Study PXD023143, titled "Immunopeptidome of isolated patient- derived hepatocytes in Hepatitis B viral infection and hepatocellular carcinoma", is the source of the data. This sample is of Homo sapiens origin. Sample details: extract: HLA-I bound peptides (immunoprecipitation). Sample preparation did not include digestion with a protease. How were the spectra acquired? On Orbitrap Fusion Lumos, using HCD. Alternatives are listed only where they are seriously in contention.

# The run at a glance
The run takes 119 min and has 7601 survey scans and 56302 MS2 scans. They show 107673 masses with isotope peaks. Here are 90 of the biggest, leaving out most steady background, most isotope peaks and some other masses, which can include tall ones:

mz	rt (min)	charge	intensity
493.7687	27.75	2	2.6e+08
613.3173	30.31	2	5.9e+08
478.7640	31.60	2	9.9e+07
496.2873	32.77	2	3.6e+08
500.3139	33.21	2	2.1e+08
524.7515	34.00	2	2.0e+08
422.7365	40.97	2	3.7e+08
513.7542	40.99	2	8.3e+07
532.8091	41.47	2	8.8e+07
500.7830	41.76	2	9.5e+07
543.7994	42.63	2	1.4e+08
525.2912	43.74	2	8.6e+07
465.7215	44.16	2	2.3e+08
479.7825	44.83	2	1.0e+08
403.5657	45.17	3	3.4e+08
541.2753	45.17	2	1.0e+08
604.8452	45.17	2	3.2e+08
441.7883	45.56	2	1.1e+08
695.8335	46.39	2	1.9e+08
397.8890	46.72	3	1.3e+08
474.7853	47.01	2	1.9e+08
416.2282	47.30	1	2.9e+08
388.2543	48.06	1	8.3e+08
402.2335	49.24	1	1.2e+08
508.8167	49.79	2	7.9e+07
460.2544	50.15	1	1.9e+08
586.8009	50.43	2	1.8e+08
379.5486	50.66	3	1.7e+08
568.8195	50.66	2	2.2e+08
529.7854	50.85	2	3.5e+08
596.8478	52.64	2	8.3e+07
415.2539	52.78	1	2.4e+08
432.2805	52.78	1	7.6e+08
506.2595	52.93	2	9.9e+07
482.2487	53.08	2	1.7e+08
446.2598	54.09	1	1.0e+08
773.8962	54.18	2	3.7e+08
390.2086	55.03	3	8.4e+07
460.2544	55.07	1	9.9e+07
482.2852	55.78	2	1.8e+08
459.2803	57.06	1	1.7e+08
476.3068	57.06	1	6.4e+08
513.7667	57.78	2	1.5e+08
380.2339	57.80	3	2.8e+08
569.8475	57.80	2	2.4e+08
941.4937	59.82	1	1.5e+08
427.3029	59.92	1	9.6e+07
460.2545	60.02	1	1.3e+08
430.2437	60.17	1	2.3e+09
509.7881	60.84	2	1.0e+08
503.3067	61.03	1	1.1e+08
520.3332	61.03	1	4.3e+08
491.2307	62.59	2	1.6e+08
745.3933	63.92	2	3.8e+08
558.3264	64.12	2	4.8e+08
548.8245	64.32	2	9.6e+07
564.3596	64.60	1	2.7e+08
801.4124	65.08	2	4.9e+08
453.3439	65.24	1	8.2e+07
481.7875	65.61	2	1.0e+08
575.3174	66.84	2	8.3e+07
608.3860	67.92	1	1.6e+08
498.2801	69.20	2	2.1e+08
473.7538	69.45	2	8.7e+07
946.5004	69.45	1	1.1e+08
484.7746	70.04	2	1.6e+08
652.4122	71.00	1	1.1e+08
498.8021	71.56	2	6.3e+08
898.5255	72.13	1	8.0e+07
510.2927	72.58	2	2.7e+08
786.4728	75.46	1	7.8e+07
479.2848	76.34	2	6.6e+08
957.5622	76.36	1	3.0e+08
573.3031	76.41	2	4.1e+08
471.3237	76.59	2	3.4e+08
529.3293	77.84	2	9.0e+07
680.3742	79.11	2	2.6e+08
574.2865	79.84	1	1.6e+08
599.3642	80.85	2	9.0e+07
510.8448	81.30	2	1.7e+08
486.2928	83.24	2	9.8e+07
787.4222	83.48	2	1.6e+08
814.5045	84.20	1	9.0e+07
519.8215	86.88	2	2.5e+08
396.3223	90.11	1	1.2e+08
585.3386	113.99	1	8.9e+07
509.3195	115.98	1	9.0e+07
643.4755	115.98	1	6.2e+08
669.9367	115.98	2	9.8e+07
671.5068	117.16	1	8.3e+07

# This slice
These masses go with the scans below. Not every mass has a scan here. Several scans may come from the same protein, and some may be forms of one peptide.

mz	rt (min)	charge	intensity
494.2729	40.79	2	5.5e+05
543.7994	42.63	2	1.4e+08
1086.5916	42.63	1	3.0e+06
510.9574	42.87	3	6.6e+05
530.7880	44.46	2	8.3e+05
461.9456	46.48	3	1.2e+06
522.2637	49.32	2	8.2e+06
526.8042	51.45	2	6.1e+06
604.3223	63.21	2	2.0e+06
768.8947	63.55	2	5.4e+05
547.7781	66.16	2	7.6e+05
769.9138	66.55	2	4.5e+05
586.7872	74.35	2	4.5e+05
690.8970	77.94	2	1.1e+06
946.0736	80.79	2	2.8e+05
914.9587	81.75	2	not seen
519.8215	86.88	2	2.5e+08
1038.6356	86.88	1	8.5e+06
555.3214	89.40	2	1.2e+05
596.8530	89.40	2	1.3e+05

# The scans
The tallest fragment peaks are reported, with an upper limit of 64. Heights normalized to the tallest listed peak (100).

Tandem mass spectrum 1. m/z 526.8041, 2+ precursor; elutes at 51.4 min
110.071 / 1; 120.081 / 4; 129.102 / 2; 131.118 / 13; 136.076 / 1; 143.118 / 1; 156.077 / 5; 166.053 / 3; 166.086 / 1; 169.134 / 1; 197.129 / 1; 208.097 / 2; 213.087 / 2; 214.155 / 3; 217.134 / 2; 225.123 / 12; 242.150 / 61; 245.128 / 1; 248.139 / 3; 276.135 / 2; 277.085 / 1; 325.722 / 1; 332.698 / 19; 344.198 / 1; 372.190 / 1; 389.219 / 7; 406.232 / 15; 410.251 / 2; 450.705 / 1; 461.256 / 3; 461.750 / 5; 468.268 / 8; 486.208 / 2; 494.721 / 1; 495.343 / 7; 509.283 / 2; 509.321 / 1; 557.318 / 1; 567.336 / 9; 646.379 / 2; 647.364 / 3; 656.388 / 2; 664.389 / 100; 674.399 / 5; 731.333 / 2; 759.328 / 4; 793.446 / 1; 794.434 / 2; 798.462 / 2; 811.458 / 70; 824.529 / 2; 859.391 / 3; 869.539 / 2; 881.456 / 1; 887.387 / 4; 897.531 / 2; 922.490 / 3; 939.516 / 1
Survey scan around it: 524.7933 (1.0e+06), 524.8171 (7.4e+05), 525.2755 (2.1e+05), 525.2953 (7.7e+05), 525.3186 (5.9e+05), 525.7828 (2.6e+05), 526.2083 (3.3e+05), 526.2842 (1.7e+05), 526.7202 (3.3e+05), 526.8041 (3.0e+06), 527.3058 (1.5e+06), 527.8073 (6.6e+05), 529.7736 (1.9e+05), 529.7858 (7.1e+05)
Candidates, best first:
* LQFPVGRVH, probability 99%
Source protein: Histone H2A type 1-H (H2AC12, Q96KK5) (or a close relative)
Peak labels: 664.389 = y6, 811.458 = y7, 242.150 = b2, 332.698 = y6++, 406.232 = y7++, 225.123 = b2-NH3, 567.336 = y5, 468.268 = y4, 389.219 = b3, 461.750 = y8-NH3++, 156.077 = y1, 120.081 = F immonium, 647.364 = y6-NH3, 922.490 = y8-NH3, 248.139 = int(QF-CO), 214.155 = a2, 869.539 = a8, 897.531 = b8, 794.434 = y7-NH3, 276.135 = int(QF), 217.134 = int(FP-CO), 410.251 = int(PVGR), 798.462 = b7, 110.071 = H immonium, 197.129 = int(PV), 245.128 = int(FP), 344.198 = int(FPV), 169.134 = int(PV-CO), 509.321 = int(PVGRV), 939.516 = y8, 372.190 = b3-NH3

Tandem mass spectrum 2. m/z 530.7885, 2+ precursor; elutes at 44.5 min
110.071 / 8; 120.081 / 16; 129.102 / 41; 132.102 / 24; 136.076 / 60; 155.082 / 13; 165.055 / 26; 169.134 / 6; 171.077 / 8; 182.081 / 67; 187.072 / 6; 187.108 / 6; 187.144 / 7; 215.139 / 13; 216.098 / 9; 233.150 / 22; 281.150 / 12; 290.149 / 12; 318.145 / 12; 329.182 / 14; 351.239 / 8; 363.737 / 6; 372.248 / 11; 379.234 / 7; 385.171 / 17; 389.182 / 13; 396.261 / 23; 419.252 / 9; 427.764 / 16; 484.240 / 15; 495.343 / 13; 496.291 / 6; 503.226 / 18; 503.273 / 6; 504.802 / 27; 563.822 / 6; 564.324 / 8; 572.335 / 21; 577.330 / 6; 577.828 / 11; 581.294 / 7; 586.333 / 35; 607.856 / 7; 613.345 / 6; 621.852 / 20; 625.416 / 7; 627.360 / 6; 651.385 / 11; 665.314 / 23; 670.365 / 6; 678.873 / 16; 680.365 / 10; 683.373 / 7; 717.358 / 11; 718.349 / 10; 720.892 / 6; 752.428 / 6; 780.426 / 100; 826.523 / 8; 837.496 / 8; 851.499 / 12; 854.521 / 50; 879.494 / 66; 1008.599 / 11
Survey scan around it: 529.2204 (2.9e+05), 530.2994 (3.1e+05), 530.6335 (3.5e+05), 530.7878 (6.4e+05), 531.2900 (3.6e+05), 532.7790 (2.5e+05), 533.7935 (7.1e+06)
Candidates, best first:
* KAPVPTGEVY, probability 90%
Source protein: Calnexin (CANX, P27824)
Peak labels: 780.426 = b8, 182.081 = y1, 879.494 = b9, 136.076 = Y immonium, 665.314 = y6, 396.261 = b4, 385.171 = int(PTGE), 484.240 = int(PTGEV), 281.150 = y2, 851.499 = a9, 651.385 = b7, 379.234 = b4-NH3, 752.428 = a8, 577.330 = b6-NH3
Further peaks fit a co-eluting peptide: KVRIQTQPGYANTL/3 at m/z 530.30, with 132.102 = y1, 233.150 = y2, 581.294 = y5, 625.416 = b5, 854.521 = b7, 1008.599 = b9

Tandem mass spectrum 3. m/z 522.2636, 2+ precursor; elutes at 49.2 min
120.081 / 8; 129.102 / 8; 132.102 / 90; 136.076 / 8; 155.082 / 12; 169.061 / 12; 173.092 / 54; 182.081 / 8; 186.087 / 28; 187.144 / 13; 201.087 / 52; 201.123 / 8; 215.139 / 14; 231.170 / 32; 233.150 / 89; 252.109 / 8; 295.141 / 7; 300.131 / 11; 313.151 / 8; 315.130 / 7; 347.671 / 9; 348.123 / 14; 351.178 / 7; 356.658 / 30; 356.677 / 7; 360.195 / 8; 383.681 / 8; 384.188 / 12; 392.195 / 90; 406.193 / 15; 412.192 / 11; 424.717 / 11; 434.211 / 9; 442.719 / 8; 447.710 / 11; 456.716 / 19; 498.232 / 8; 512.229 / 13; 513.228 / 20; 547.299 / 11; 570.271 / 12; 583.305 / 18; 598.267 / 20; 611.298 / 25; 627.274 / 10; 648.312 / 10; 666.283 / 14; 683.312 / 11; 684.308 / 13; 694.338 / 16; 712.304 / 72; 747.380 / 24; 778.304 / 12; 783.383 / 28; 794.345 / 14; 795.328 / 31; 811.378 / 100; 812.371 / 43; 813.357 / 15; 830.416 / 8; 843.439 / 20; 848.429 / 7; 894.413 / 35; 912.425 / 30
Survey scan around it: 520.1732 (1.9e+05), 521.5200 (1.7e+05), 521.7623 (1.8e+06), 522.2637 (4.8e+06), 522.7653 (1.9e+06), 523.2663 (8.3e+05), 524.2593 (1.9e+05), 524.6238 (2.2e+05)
Candidates, best first:
* AEM[+15.9949]LHNVTL, probability 99%
Source protein: Gamma-parvin (PARVG, Q9HBI0)
Peak labels: 811.378 = b7, 132.102 = y1, 233.150 = y2, 712.304 = b6, 173.092 = a2, 201.087 = b2, 894.413 = b8-H2O, 356.658 = b6++, 912.425 = b8, 783.383 = a7, 747.380 = b7-CH4SO, 598.267 = b5, 843.439 = y7, 456.716 = b8++, 406.193 = b7++, 215.139 = y2-H2O, 794.345 = b7-NH3, 348.123 = b3, 512.229 = int(M[+15.9949]LHN), 570.271 = a5, 447.710 = b8-H2O++, 648.312 = b6-CH4SO, 201.123 = int(VT), 252.109 = int(HN), 848.429 = b8-CH4SO, 351.178 = int(HNV)

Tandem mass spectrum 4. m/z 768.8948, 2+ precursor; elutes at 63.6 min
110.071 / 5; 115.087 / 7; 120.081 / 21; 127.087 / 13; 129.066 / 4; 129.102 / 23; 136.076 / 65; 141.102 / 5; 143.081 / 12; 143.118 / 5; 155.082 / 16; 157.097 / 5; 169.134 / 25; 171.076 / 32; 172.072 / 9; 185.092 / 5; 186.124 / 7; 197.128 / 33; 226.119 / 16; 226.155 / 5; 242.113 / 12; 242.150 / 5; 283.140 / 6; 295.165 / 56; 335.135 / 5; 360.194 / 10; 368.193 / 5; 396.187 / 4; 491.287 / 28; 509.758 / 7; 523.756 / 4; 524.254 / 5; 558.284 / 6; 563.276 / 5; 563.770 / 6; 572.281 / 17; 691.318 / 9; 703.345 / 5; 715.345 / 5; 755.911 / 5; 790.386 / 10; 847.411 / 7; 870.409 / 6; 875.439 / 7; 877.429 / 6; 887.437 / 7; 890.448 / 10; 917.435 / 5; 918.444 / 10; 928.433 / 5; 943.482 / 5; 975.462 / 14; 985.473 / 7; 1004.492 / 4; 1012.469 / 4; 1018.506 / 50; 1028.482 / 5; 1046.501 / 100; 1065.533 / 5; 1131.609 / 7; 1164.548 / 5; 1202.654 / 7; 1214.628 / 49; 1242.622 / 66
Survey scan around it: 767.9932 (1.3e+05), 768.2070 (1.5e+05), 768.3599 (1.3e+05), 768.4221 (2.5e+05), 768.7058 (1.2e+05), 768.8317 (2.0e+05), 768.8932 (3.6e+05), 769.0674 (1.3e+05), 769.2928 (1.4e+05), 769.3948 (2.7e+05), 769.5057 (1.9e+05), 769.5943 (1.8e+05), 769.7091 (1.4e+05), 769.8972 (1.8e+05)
Candidates, best first:
* GNYAERVGAGAPVYL, probability 99%
Source protein: Histone H2A type 1-H (H2AC12, Q96KK5) (or a close relative)
Peak labels: 1046.501 = b11, 1242.622 = b13, 136.076 = Y immonium, 295.165 = y2, 1018.506 = a11, 1214.628 = a13, 197.128 = int(PV), 491.287 = y4, 169.134 = int(PV-CO), 129.102 = int(VG-CO), 572.281 = b12++, 226.119 = int(GAP), 975.462 = b10, 890.448 = a9, 790.386 = b7, 360.194 = int(PVY), 918.444 = b9, 691.318 = b6, 172.072 = b2, 1202.654 = y12, 847.411 = b8, 1131.609 = y11, 563.770 = b12-NH3++, 157.097 = int(VG), 563.276 = b12-H2O++, 1028.482 = b11-H2O, 335.135 = b3, 524.254 = b11++ isotope, 703.345 = b14++, 523.756 = b11++, 129.066 = int(GA)

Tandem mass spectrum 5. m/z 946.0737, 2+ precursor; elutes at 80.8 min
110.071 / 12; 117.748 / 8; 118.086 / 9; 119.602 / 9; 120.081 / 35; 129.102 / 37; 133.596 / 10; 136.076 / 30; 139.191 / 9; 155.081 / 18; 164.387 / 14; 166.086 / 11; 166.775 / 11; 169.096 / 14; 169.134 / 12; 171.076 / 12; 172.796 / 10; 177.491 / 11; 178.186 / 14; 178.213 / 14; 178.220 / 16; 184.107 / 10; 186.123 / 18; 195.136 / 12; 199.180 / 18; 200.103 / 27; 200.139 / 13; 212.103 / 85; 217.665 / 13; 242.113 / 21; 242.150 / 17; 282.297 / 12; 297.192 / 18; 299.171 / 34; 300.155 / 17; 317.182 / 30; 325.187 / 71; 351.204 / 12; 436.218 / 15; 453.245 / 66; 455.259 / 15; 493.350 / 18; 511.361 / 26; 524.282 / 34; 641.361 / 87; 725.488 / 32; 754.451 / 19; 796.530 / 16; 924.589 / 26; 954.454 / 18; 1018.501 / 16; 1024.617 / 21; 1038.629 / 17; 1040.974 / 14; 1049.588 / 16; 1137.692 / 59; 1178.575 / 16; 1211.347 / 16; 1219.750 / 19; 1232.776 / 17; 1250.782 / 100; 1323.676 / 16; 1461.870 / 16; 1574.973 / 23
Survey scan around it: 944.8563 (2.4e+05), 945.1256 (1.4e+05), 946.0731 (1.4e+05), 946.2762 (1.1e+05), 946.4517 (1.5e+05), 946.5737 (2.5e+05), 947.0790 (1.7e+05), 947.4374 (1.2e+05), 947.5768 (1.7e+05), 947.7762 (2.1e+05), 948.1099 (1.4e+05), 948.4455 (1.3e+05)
Candidates, best first:
* LLGKVTIAQGGVLPNIQAV, probability 99%
Source protein: Histone H2A type 1-H (H2AC12, Q96KK5) (or a close relative)
Peak labels: 1250.782 = b13, 641.361 = y6, 325.187 = int(LPN), 453.245 = int(PNIQ), 1137.692 = b12, 299.171 = y3-H2O, 524.282 = int(PNIQA), 725.488 = b7, 317.182 = y3, 511.361 = b5, 924.589 = b9, 1574.973 = b16, 754.451 = y7, 493.350 = b5-H2O, 199.180 = a2, 300.155 = y3-NH3, 1232.776 = b13-H2O, 1038.629 = b11, 796.530 = b8, 1461.870 = b15, 118.086 = y1

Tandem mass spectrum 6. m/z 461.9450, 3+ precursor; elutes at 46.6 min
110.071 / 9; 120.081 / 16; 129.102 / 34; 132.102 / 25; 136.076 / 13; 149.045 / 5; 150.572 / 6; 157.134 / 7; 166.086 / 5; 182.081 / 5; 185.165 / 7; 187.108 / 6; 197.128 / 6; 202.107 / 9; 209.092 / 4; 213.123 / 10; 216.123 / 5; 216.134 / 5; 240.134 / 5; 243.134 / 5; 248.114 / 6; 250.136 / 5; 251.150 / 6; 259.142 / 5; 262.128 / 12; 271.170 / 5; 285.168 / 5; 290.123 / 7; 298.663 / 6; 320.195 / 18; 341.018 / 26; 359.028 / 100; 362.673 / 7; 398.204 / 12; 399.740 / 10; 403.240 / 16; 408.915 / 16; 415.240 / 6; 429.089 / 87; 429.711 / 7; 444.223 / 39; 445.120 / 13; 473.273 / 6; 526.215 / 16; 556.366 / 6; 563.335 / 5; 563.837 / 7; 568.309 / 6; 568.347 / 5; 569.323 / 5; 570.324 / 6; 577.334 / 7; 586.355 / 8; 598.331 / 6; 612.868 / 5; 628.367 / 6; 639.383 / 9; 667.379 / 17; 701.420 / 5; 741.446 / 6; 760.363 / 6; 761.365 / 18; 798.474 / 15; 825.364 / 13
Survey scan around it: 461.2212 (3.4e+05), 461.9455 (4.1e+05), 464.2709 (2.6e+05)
Candidates, best first:
* KESKLPGDKGLVL, probability 90%
Source protein: Calnexin (CANX, P27824)
Peak labels: 132.102 = y1, 798.474 = y8, 399.740 = y8++, 586.355 = b5, 577.334 = b11++, 473.273 = b4, 628.367 = y12++, 285.168 = b5-NH3++, 568.347 = b5-H2O, 569.323 = b5-NH3, 240.134 = b2-H2O, 701.420 = y7

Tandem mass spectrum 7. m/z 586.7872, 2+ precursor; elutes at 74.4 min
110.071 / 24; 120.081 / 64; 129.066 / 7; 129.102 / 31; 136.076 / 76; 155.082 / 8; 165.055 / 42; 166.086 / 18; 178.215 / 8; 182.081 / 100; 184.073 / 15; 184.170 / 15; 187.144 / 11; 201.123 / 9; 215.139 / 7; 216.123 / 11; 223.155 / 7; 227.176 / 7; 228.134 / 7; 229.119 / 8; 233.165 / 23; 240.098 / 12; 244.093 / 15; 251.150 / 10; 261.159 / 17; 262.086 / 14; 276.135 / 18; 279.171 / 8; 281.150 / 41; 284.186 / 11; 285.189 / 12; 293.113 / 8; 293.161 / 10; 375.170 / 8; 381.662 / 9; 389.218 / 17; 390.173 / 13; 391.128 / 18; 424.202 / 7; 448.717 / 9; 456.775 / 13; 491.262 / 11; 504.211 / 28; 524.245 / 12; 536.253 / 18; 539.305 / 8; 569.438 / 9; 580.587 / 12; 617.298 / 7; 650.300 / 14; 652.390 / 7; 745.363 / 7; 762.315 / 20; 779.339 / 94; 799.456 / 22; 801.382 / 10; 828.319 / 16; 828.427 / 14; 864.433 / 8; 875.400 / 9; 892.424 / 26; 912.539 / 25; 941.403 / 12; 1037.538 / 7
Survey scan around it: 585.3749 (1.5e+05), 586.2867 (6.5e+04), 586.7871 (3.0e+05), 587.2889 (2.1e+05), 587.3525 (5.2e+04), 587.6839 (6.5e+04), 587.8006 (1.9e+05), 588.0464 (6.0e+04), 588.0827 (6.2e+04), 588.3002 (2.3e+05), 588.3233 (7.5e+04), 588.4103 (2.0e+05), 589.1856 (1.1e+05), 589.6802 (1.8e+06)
Candidates, best first:
* FQIM[+15.9949]NEIVY, probability 99%
Source protein: U5 small nuclear ribonucleoprotein 200 kDa helicase (SNRNP200, O75643)
Peak labels: 182.081 = y1, 779.339 = b6, 136.076 = Y immonium, 120.081 = F immonium, 281.150 = y2, 504.211 = int(IM[+15.9949]NE), 892.424 = b7, 762.315 = b6-NH3, 391.128 = int(M[+15.9949]NE), 276.135 = b2, 536.253 = b4, 389.218 = b3, 244.093 = int(NE), 650.300 = b5, 828.427 = b7-CH4SO, 262.086 = int(M[+15.9949]N), 875.400 = b7-NH3, 864.433 = a7, 375.170 = int(IM[+15.9949]N)

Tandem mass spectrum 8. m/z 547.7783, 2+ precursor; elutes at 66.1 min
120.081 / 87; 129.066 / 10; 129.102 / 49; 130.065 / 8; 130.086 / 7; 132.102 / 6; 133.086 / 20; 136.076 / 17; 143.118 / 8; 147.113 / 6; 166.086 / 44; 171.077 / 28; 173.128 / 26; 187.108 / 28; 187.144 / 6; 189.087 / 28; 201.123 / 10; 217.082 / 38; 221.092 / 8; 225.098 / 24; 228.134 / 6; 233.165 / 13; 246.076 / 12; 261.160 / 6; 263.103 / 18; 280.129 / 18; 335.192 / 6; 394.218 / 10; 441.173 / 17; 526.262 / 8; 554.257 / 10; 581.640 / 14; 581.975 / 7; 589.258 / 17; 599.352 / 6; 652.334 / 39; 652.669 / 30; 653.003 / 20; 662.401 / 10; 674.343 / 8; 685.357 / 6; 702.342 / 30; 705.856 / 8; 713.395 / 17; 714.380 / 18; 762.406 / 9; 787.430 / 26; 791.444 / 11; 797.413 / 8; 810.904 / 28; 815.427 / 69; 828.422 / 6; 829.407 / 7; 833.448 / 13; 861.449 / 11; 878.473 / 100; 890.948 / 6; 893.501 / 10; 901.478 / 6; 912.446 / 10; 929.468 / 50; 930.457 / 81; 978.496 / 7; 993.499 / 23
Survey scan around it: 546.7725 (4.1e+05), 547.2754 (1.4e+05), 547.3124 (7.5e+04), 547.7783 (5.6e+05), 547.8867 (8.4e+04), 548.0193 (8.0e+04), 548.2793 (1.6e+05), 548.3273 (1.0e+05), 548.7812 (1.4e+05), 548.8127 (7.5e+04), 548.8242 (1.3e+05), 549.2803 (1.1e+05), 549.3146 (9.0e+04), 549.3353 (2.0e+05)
Candidates, best first:
* TDSERLLNF, probability 99%
Source protein: ATP-binding cassette sub-family C member 10 (ABCC10, Q5T3U5)
Peak labels: 878.473 = y7, 120.081 = F immonium, 815.427 = b7, 929.468 = b8, 166.086 = y1, 217.082 = b2, 702.342 = b6, 189.087 = a2, 787.430 = a7, 993.499 = y8, 263.103 = y2-NH3, 280.129 = y2, 589.258 = b5, 861.449 = y7-NH3, 791.444 = y6, 912.446 = b8-NH3, 662.401 = y5, 674.343 = a6, 797.413 = b7-H2O, 901.478 = a8, 228.134 = int(LN)

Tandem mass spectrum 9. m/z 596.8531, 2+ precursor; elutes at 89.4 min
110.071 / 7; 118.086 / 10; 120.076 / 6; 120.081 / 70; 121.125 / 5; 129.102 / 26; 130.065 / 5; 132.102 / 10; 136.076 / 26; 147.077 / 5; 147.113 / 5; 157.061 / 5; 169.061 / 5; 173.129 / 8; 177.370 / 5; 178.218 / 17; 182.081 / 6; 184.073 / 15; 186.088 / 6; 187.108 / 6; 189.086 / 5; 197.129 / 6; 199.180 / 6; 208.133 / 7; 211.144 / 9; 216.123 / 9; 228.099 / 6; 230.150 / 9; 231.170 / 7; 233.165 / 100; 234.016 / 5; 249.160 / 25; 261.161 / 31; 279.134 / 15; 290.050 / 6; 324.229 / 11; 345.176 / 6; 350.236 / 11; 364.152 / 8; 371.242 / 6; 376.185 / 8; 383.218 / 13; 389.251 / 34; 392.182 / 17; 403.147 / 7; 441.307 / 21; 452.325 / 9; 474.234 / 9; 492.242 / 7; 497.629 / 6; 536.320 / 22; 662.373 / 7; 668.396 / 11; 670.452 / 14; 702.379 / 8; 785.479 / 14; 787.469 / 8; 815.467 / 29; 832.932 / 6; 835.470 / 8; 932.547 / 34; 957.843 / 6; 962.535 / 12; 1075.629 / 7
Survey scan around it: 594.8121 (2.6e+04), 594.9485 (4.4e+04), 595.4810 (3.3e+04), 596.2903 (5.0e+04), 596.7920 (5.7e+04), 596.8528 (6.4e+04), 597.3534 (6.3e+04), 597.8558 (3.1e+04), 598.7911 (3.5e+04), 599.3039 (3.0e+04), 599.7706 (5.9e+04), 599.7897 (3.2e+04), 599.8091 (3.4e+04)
Candidates, best first:
* FLFDTKPLIV, probability 99%
Source protein: Calnexin (CANX, P27824)
Peak labels: 233.165 = a2, 120.081 = F immonium, 932.547 = y8, 261.161 = b2, 441.307 = y4, 670.452 = y6, 785.479 = y7, 962.535 = b8, 324.229 = int(PLI), 118.086 = y1, 452.325 = int(KPLI), 364.152 = int(FDT), 376.185 = int(LFD), 1075.629 = b9, 492.242 = int(FDTK), 231.170 = y2, 345.176 = int(DTK)

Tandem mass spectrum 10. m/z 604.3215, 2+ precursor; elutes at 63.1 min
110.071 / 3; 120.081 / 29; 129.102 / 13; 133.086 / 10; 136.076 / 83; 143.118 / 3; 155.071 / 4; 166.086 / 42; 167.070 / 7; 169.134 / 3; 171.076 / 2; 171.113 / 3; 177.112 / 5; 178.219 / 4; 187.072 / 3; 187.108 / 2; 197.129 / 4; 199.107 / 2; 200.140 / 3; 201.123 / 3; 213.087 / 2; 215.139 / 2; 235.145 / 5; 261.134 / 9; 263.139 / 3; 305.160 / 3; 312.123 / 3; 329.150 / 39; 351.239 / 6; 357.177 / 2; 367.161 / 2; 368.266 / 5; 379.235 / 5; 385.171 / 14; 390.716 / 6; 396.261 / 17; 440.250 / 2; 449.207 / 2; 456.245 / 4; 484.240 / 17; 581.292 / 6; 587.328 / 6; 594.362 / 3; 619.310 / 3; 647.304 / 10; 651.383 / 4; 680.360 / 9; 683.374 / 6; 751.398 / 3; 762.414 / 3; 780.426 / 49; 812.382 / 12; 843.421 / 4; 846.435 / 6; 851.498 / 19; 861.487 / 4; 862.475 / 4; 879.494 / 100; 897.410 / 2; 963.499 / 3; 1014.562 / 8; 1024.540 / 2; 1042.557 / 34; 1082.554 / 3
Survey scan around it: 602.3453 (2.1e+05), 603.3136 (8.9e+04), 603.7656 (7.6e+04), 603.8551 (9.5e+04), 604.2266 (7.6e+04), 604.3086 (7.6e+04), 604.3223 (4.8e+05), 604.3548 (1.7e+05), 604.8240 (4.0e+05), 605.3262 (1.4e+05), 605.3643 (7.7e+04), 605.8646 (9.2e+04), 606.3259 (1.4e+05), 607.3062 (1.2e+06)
Compared with scan 2, the neutral mass is about 147.07 Da heavier. The peaks in common include scan 2's b4, b7, b8 and b9. Moved by the same mass: that scan's y1 to 329.150 (y2 here), y6 to 812.382 (y7 here).
Candidates, best first:
* KAPVPTGEVYF, probability 99%
Source protein: Calnexin (CANX, P27824)
Peak labels: 879.494 = b9, 136.076 = Y immonium, 780.426 = b8, 166.086 = y1, 329.150 = y2, 1042.557 = b10, 120.081 = F immonium, 851.498 = a9, 396.261 = b4, 484.240 = int(PTGEV), 385.171 = int(PTGE), 812.382 = y7, 647.304 = int(PTGEVY), 1014.562 = a10, 390.716 = b8++, 581.292 = int(PVPTGE), 235.145 = int(VY-CO), 379.235 = b4-NH3, 368.266 = a4, 861.487 = b9-H2O, 862.475 = b9-NH3, 197.129 = int(PV), 651.383 = b7, 169.134 = int(PV-CO), 263.139 = int(VY), 762.414 = b8-H2O, 594.362 = b6, 171.113 = int(PT-CO), 200.140 = b2, 187.072 = int(GE), 1024.540 = b10-H2O, 199.107 = int(PT), 440.250 = b9++

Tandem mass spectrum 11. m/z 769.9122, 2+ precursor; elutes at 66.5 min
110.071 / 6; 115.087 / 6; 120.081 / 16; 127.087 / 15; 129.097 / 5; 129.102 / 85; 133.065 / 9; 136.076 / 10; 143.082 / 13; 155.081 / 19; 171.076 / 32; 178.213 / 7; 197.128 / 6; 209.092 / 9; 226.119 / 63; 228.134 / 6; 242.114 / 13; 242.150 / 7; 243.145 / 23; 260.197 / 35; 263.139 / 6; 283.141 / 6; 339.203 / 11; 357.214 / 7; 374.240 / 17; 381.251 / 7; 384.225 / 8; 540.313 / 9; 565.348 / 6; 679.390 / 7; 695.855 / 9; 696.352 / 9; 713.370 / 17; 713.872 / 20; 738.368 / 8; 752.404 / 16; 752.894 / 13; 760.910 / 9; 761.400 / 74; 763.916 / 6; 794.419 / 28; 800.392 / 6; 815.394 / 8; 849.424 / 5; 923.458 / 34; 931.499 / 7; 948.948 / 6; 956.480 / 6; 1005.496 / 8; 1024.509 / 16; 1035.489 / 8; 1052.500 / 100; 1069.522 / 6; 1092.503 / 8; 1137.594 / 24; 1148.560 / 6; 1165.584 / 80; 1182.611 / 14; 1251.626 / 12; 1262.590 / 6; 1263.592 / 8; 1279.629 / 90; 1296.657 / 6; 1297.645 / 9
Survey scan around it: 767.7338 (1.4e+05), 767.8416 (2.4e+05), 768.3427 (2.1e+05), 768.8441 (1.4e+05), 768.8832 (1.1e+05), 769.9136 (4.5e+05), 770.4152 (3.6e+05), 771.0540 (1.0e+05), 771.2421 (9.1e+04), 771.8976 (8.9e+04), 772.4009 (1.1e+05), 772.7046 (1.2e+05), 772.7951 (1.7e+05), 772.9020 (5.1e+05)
Candidates, best first:
* [-17.0265]-QLAIRNDEELNKL, probability 99%
Source protein: Histone H2A type 1-H (H2AC12, Q96KK5) (or a close relative)
Peak labels: 1052.500 = b9, 1279.629 = b11, 1165.584 = b10, 761.400 = precursor-NH3++, 260.197 = y2, 923.458 = b8, 794.419 = b7, 1137.594 = a10, 243.145 = int(NK), 374.240 = y3, 1024.509 = a9, 1251.626 = a11, 760.910 = precursor-H2O++, 696.352 = b12-NH3++ isotope, 695.855 = b12-NH3++, 1263.592 = b11-NH3 isotope, 357.214 = y3-NH3, 679.390 = b6, 228.134 = int(LN), 1148.560 = b10-NH3, 565.348 = b5, 197.128 = a2, 1262.590 = b11-NH3

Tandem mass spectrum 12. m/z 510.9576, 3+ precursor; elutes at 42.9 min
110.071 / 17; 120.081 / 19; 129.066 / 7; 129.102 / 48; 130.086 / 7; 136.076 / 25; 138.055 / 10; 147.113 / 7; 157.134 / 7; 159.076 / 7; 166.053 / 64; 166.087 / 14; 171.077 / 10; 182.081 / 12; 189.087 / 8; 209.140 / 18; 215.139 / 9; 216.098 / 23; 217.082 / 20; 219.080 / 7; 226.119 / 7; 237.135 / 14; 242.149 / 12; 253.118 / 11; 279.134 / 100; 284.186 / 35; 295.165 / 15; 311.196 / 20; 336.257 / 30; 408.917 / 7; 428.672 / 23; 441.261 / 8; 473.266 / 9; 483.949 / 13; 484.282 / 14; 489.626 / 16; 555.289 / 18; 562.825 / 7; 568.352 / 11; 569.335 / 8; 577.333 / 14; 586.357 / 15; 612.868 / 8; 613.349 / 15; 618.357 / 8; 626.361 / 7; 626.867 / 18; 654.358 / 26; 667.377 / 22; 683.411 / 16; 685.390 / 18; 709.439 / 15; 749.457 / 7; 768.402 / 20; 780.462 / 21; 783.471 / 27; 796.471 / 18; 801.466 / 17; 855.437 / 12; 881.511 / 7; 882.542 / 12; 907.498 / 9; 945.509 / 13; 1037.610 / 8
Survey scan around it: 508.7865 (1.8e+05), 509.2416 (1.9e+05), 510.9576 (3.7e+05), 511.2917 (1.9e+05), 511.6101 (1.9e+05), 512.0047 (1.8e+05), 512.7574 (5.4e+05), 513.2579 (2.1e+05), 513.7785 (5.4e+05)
Relative to scan 6, the neutral mass is about 147.04 Da heavier. Shared peaks include that scan's b5 and b11++. Shifted by that mass: scan 6's y1 to 279.134 (y2 here), y8 to 945.509 (y9 here).
Candidates, best first:
* KESKLPGDKGLVLM[+15.9949], probability 90%
Source protein: Calnexin (CANX, P27824)
Peak labels: 279.134 = y2, 166.053 = y1, 626.867 = b12++, 489.626 = precursor-CH4SO+++, 683.411 = b6, 586.357 = b5, 577.333 = b11++, 945.509 = y9, 215.139 = y2-CH4SO, 618.357 = b12-NH3++, 569.335 = b5-NH3, 881.511 = y9-CH4SO

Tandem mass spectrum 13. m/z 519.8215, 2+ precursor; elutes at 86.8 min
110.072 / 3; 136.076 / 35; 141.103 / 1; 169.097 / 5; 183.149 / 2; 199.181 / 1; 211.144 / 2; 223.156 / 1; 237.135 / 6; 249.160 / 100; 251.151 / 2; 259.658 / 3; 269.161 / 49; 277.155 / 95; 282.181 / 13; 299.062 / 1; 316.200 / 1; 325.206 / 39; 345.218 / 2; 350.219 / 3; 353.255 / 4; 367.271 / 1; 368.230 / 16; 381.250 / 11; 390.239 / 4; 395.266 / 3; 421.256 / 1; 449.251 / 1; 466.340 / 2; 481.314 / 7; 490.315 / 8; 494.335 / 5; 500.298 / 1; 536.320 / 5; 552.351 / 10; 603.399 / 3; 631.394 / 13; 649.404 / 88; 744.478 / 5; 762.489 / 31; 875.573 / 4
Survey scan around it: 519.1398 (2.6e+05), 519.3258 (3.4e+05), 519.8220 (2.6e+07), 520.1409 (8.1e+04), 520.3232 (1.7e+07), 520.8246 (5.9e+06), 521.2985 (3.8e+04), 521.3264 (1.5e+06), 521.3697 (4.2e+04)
Candidates, best first:
* YLLPAIVHI, probability 99%
Source protein: Probable ATP-dependent RNA helicase DDX17 (DDX17, Q92841) (or a close relative)
Peak labels: 249.160 = a2, 277.155 = b2, 649.404 = y6, 269.161 = y2, 325.206 = y6++, 136.076 = Y immonium, 762.489 = y7, 368.230 = y3, 282.181 = int(LPA), 381.250 = int(PAIV), 552.351 = y5, 481.314 = y4, 237.135 = int(VH), 169.097 = int(PA), 390.239 = b3, 875.573 = y8, 110.072 = H immonium, 350.219 = y3-H2O, 395.266 = int(LLPA), 251.151 = y2-H2O, 211.144 = int(LP), 183.149 = int(LP-CO), 421.256 = int(AIVH), 141.103 = int(PA-CO)

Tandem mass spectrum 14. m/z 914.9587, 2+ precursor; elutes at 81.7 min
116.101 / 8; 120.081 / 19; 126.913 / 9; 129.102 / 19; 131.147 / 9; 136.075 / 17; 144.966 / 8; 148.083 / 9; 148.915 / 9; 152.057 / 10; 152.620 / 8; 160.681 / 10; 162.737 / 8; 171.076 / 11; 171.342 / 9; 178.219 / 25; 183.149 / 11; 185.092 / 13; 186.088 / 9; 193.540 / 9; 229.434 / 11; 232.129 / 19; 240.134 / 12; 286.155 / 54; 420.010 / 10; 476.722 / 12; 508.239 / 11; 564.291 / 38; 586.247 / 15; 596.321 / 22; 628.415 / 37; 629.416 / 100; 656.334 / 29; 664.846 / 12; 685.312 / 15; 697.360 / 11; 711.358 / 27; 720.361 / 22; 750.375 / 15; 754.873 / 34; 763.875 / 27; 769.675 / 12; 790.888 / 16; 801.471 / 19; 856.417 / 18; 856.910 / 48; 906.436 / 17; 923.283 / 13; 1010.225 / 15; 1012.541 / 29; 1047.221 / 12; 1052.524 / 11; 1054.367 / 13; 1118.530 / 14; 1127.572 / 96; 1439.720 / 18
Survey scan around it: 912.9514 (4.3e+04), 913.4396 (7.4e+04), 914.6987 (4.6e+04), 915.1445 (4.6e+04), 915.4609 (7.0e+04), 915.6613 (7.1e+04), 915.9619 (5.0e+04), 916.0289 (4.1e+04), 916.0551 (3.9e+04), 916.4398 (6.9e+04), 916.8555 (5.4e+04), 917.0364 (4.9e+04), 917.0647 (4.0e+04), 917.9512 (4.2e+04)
Candidates, best first: unknown

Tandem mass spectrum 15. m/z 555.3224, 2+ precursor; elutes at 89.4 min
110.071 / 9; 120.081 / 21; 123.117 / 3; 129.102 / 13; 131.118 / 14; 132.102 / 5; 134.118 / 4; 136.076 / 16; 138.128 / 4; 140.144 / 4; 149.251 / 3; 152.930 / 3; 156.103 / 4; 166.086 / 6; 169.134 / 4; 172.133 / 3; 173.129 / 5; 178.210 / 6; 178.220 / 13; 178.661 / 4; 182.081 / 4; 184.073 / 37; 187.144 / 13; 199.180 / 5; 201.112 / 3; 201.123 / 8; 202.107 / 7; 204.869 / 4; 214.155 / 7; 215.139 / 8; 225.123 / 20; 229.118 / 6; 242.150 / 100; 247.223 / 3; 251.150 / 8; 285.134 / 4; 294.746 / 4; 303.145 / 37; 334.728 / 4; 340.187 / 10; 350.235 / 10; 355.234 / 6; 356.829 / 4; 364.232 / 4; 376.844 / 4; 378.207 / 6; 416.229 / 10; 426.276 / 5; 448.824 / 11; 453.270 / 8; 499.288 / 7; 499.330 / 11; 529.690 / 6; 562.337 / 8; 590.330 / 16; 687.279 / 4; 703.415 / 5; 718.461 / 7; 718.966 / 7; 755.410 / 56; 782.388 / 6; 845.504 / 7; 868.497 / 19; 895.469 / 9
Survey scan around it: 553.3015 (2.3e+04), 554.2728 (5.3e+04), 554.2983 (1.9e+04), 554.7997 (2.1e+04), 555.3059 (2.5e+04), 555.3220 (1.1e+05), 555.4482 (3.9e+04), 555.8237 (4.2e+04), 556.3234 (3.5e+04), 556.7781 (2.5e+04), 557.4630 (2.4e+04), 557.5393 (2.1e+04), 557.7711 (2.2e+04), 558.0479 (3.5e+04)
Candidates, best first:
* LQIPEIIHF, probability 99%
Source protein: Kelch-like protein 22 (KLHL22, Q53GT1)
Peak labels: 242.150 = b2, 755.410 = y6, 303.145 = y2, 120.081 = F immonium, 225.123 = b2-NH3, 868.497 = y7, 590.330 = int(PEIIH), 340.187 = int(IPE), 416.229 = y3, 110.071 = H immonium, 251.150 = int(IH), 453.270 = int(IPEI), 214.155 = a2, 355.234 = b3, 378.207 = y6++, 166.086 = y1, 285.134 = y2-H2O, 364.232 = int(IIH)

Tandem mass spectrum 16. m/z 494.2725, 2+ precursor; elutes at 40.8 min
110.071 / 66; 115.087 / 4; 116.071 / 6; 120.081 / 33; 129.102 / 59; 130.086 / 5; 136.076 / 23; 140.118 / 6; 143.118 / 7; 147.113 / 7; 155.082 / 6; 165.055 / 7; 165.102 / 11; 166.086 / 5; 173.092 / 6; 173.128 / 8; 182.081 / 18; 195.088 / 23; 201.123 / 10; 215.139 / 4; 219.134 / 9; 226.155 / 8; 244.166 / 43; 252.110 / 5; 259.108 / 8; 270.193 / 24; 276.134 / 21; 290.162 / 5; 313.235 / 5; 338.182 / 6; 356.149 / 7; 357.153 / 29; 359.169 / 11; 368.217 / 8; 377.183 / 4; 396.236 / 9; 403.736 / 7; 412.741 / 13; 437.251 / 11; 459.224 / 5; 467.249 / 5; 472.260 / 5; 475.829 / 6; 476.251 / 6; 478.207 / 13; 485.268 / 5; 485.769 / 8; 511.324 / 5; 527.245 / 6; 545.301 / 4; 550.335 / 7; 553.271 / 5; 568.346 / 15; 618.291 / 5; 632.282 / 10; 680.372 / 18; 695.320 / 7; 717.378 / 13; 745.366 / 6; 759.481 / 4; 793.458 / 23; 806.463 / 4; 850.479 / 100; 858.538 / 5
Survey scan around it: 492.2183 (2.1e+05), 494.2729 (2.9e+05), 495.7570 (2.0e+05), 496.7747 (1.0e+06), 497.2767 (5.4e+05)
Candidates, best first:
* HGIGRLTAY, probability 99%
Source protein: Estradiol 17-beta-dehydrogenase 11 (HSD17B11, Q8NBQ5)
Peak labels: 850.479 = y8, 110.071 = H immonium, 195.088 = b2, 793.458 = y7, 136.076 = Y immonium, 182.081 = y1, 680.372 = y6, 368.217 = b7++, 403.736 = b8++, 467.249 = y4, 485.268 = precursor-H2O++, 290.162 = b3-H2O, 806.463 = b8

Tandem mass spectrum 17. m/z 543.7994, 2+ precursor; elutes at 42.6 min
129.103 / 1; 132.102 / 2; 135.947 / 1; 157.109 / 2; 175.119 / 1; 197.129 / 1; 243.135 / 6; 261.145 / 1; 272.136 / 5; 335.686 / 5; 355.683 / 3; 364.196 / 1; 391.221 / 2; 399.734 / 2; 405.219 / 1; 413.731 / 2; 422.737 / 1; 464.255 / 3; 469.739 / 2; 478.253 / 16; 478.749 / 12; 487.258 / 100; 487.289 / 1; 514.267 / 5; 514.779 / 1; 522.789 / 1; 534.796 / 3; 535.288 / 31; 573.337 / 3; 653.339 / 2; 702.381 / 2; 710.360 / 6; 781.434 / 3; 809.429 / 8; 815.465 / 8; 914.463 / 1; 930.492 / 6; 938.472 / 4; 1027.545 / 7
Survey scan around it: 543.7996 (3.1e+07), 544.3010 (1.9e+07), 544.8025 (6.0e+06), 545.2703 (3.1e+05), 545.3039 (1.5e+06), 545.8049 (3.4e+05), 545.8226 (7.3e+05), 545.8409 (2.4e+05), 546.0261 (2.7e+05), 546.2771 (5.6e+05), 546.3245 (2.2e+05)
Candidates, best first:
* RDLERGVEI, probability 99%
Source protein: Probable ATP-dependent RNA helicase DDX17 (DDX17, Q92841) (or a close relative)
Peak labels: 535.288 = precursor-NH3++, 478.253 = b8++, 809.429 = b7-NH3, 815.465 = y7, 243.135 = y2-H2O, 710.360 = b6-NH3, 930.492 = y8, 272.136 = b2, 335.686 = b5++, 514.267 = b4, 938.472 = b8-NH3, 573.337 = y5, 534.796 = precursor-H2O++, 355.683 = b6-NH3++, 469.739 = b8-NH3++, 413.731 = b7++, 132.102 = y1, 702.381 = y6, 653.339 = b5-NH3, 364.196 = b6++, 261.145 = y2, 405.219 = b7-NH3++

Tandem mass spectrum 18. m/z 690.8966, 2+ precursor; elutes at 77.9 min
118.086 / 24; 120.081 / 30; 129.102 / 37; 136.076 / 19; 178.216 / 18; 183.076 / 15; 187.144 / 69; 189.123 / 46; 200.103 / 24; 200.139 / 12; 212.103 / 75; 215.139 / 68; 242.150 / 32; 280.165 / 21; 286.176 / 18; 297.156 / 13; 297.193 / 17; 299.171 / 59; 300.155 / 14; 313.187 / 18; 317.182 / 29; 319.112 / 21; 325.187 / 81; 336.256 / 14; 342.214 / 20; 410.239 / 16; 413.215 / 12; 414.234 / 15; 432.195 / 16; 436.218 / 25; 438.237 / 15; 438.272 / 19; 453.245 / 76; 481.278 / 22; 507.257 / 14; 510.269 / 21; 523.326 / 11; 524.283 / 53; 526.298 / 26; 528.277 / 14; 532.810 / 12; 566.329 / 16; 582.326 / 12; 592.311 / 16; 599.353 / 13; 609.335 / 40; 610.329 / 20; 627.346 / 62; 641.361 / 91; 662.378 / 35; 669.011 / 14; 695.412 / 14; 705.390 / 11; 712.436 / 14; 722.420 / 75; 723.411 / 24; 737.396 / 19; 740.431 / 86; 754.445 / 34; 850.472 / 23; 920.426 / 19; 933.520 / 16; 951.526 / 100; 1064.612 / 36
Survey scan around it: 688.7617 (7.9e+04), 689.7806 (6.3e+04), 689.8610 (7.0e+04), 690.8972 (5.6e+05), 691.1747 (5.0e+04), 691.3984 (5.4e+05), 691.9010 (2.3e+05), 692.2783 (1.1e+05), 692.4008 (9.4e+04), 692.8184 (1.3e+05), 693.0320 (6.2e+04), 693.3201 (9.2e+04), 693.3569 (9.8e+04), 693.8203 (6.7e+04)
Relative to scan 5, this peptide measures about 510.35 Da lighter. Shared peaks include that scan's y1, y3, y6 and y7. Shifted by that mass: that scan's b7 to 215.139 (b2 here), b8 to 286.176 (b3 here), b9 to 414.234 (b4 here), b11 to 528.277 (b6 here), b12 to 627.346 (b7 here).
Candidates, best first:
* TIAQGGVLPNIQAV, probability 99%
Source protein: Histone H2A type 1-H (H2AC12, Q96KK5) (or a close relative)
Peak labels: 951.526 = b10, 641.361 = y6, 740.431 = b8, 325.187 = int(LPN), 453.245 = b5-H2O, 722.420 = b8-H2O, 212.103 = int(PN), 187.144 = a2, 215.139 = b2, 627.346 = b7, 299.171 = y3-H2O, 524.283 = int(PNIQA), 189.123 = y2, 609.335 = b7-H2O, 1064.612 = b11, 754.445 = y7, 242.150 = int(IQ), 317.182 = y3, 723.411 = b8-NH3, 200.103 = int(AQ), 118.086 = y1, 510.269 = b6-H2O, 438.272 = int(LPNI), 313.187 = int(IAQ), 286.176 = b3, 933.520 = b10-H2O, 414.234 = b4, 300.155 = y3-NH3, 528.277 = b6, 712.436 = a8, 599.353 = a7

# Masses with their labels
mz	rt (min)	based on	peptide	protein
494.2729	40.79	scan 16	HGIGRLTAY	HSD17B11
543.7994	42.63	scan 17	RDLERGVEI	DDX17 (or a close relative)
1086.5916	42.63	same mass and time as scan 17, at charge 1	RDLERGVEI	DDX17 (or a close relative)
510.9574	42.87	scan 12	KESKLPGDKGLVLM[+15.9949]	CANX
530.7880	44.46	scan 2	KAPVPTGEVY	CANX
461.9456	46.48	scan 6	KESKLPGDKGLVL	CANX
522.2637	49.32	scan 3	AEM[+15.9949]LHNVTL	PARVG
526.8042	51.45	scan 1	LQFPVGRVH	H2AC12 (or a close relative)
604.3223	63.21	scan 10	KAPVPTGEVYF	CANX
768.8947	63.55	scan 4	GNYAERVGAGAPVYL	H2AC12 (or a close relative)
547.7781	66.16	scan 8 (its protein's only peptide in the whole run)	TDSERLLNF	ABCC10 (rests on one peptide)
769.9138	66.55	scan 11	[-17.0265]-QLAIRNDEELNKL	H2AC12 (or a close relative)
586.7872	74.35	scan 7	FQIM[+15.9949]NEIVY	SNRNP200
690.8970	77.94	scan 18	TIAQGGVLPNIQAV	H2AC12 (or a close relative)
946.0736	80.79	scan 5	LLGKVTIAQGGVLPNIQAV	H2AC12 (or a close relative)
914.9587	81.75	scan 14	unassigned	-
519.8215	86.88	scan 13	YLLPAIVHI	DDX17 (or a close relative)
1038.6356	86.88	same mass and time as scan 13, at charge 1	YLLPAIVHI	DDX17 (or a close relative)
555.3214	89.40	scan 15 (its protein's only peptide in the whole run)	LQIPEIIHF	KLHL22 (rests on one peptide)
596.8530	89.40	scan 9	FLFDTKPLIV	CANX

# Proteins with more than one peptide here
- Scans 1, 4, 5, 11 and 18: 5 peptides of Histone H2A type 1-H (H2AC12, Q96KK5). These scans cover residues 24-32, 38-52 and 85-115 of its 128 residues. Each could also come from a close relative.
- Scans 2, 6, 9, 10 and 12: 5 peptides of Calnexin (CANX, P27824). These scans cover residues 61-71, 110-123 and 139-148 of its 592 residues.
- Scans 13 and 17: 2 peptides of Probable ATP-dependent RNA helicase DDX17 (DDX17, Q92841). These scans cover residues 225-233 and 289-297 of its 729 residues. Each could also come from a close relative.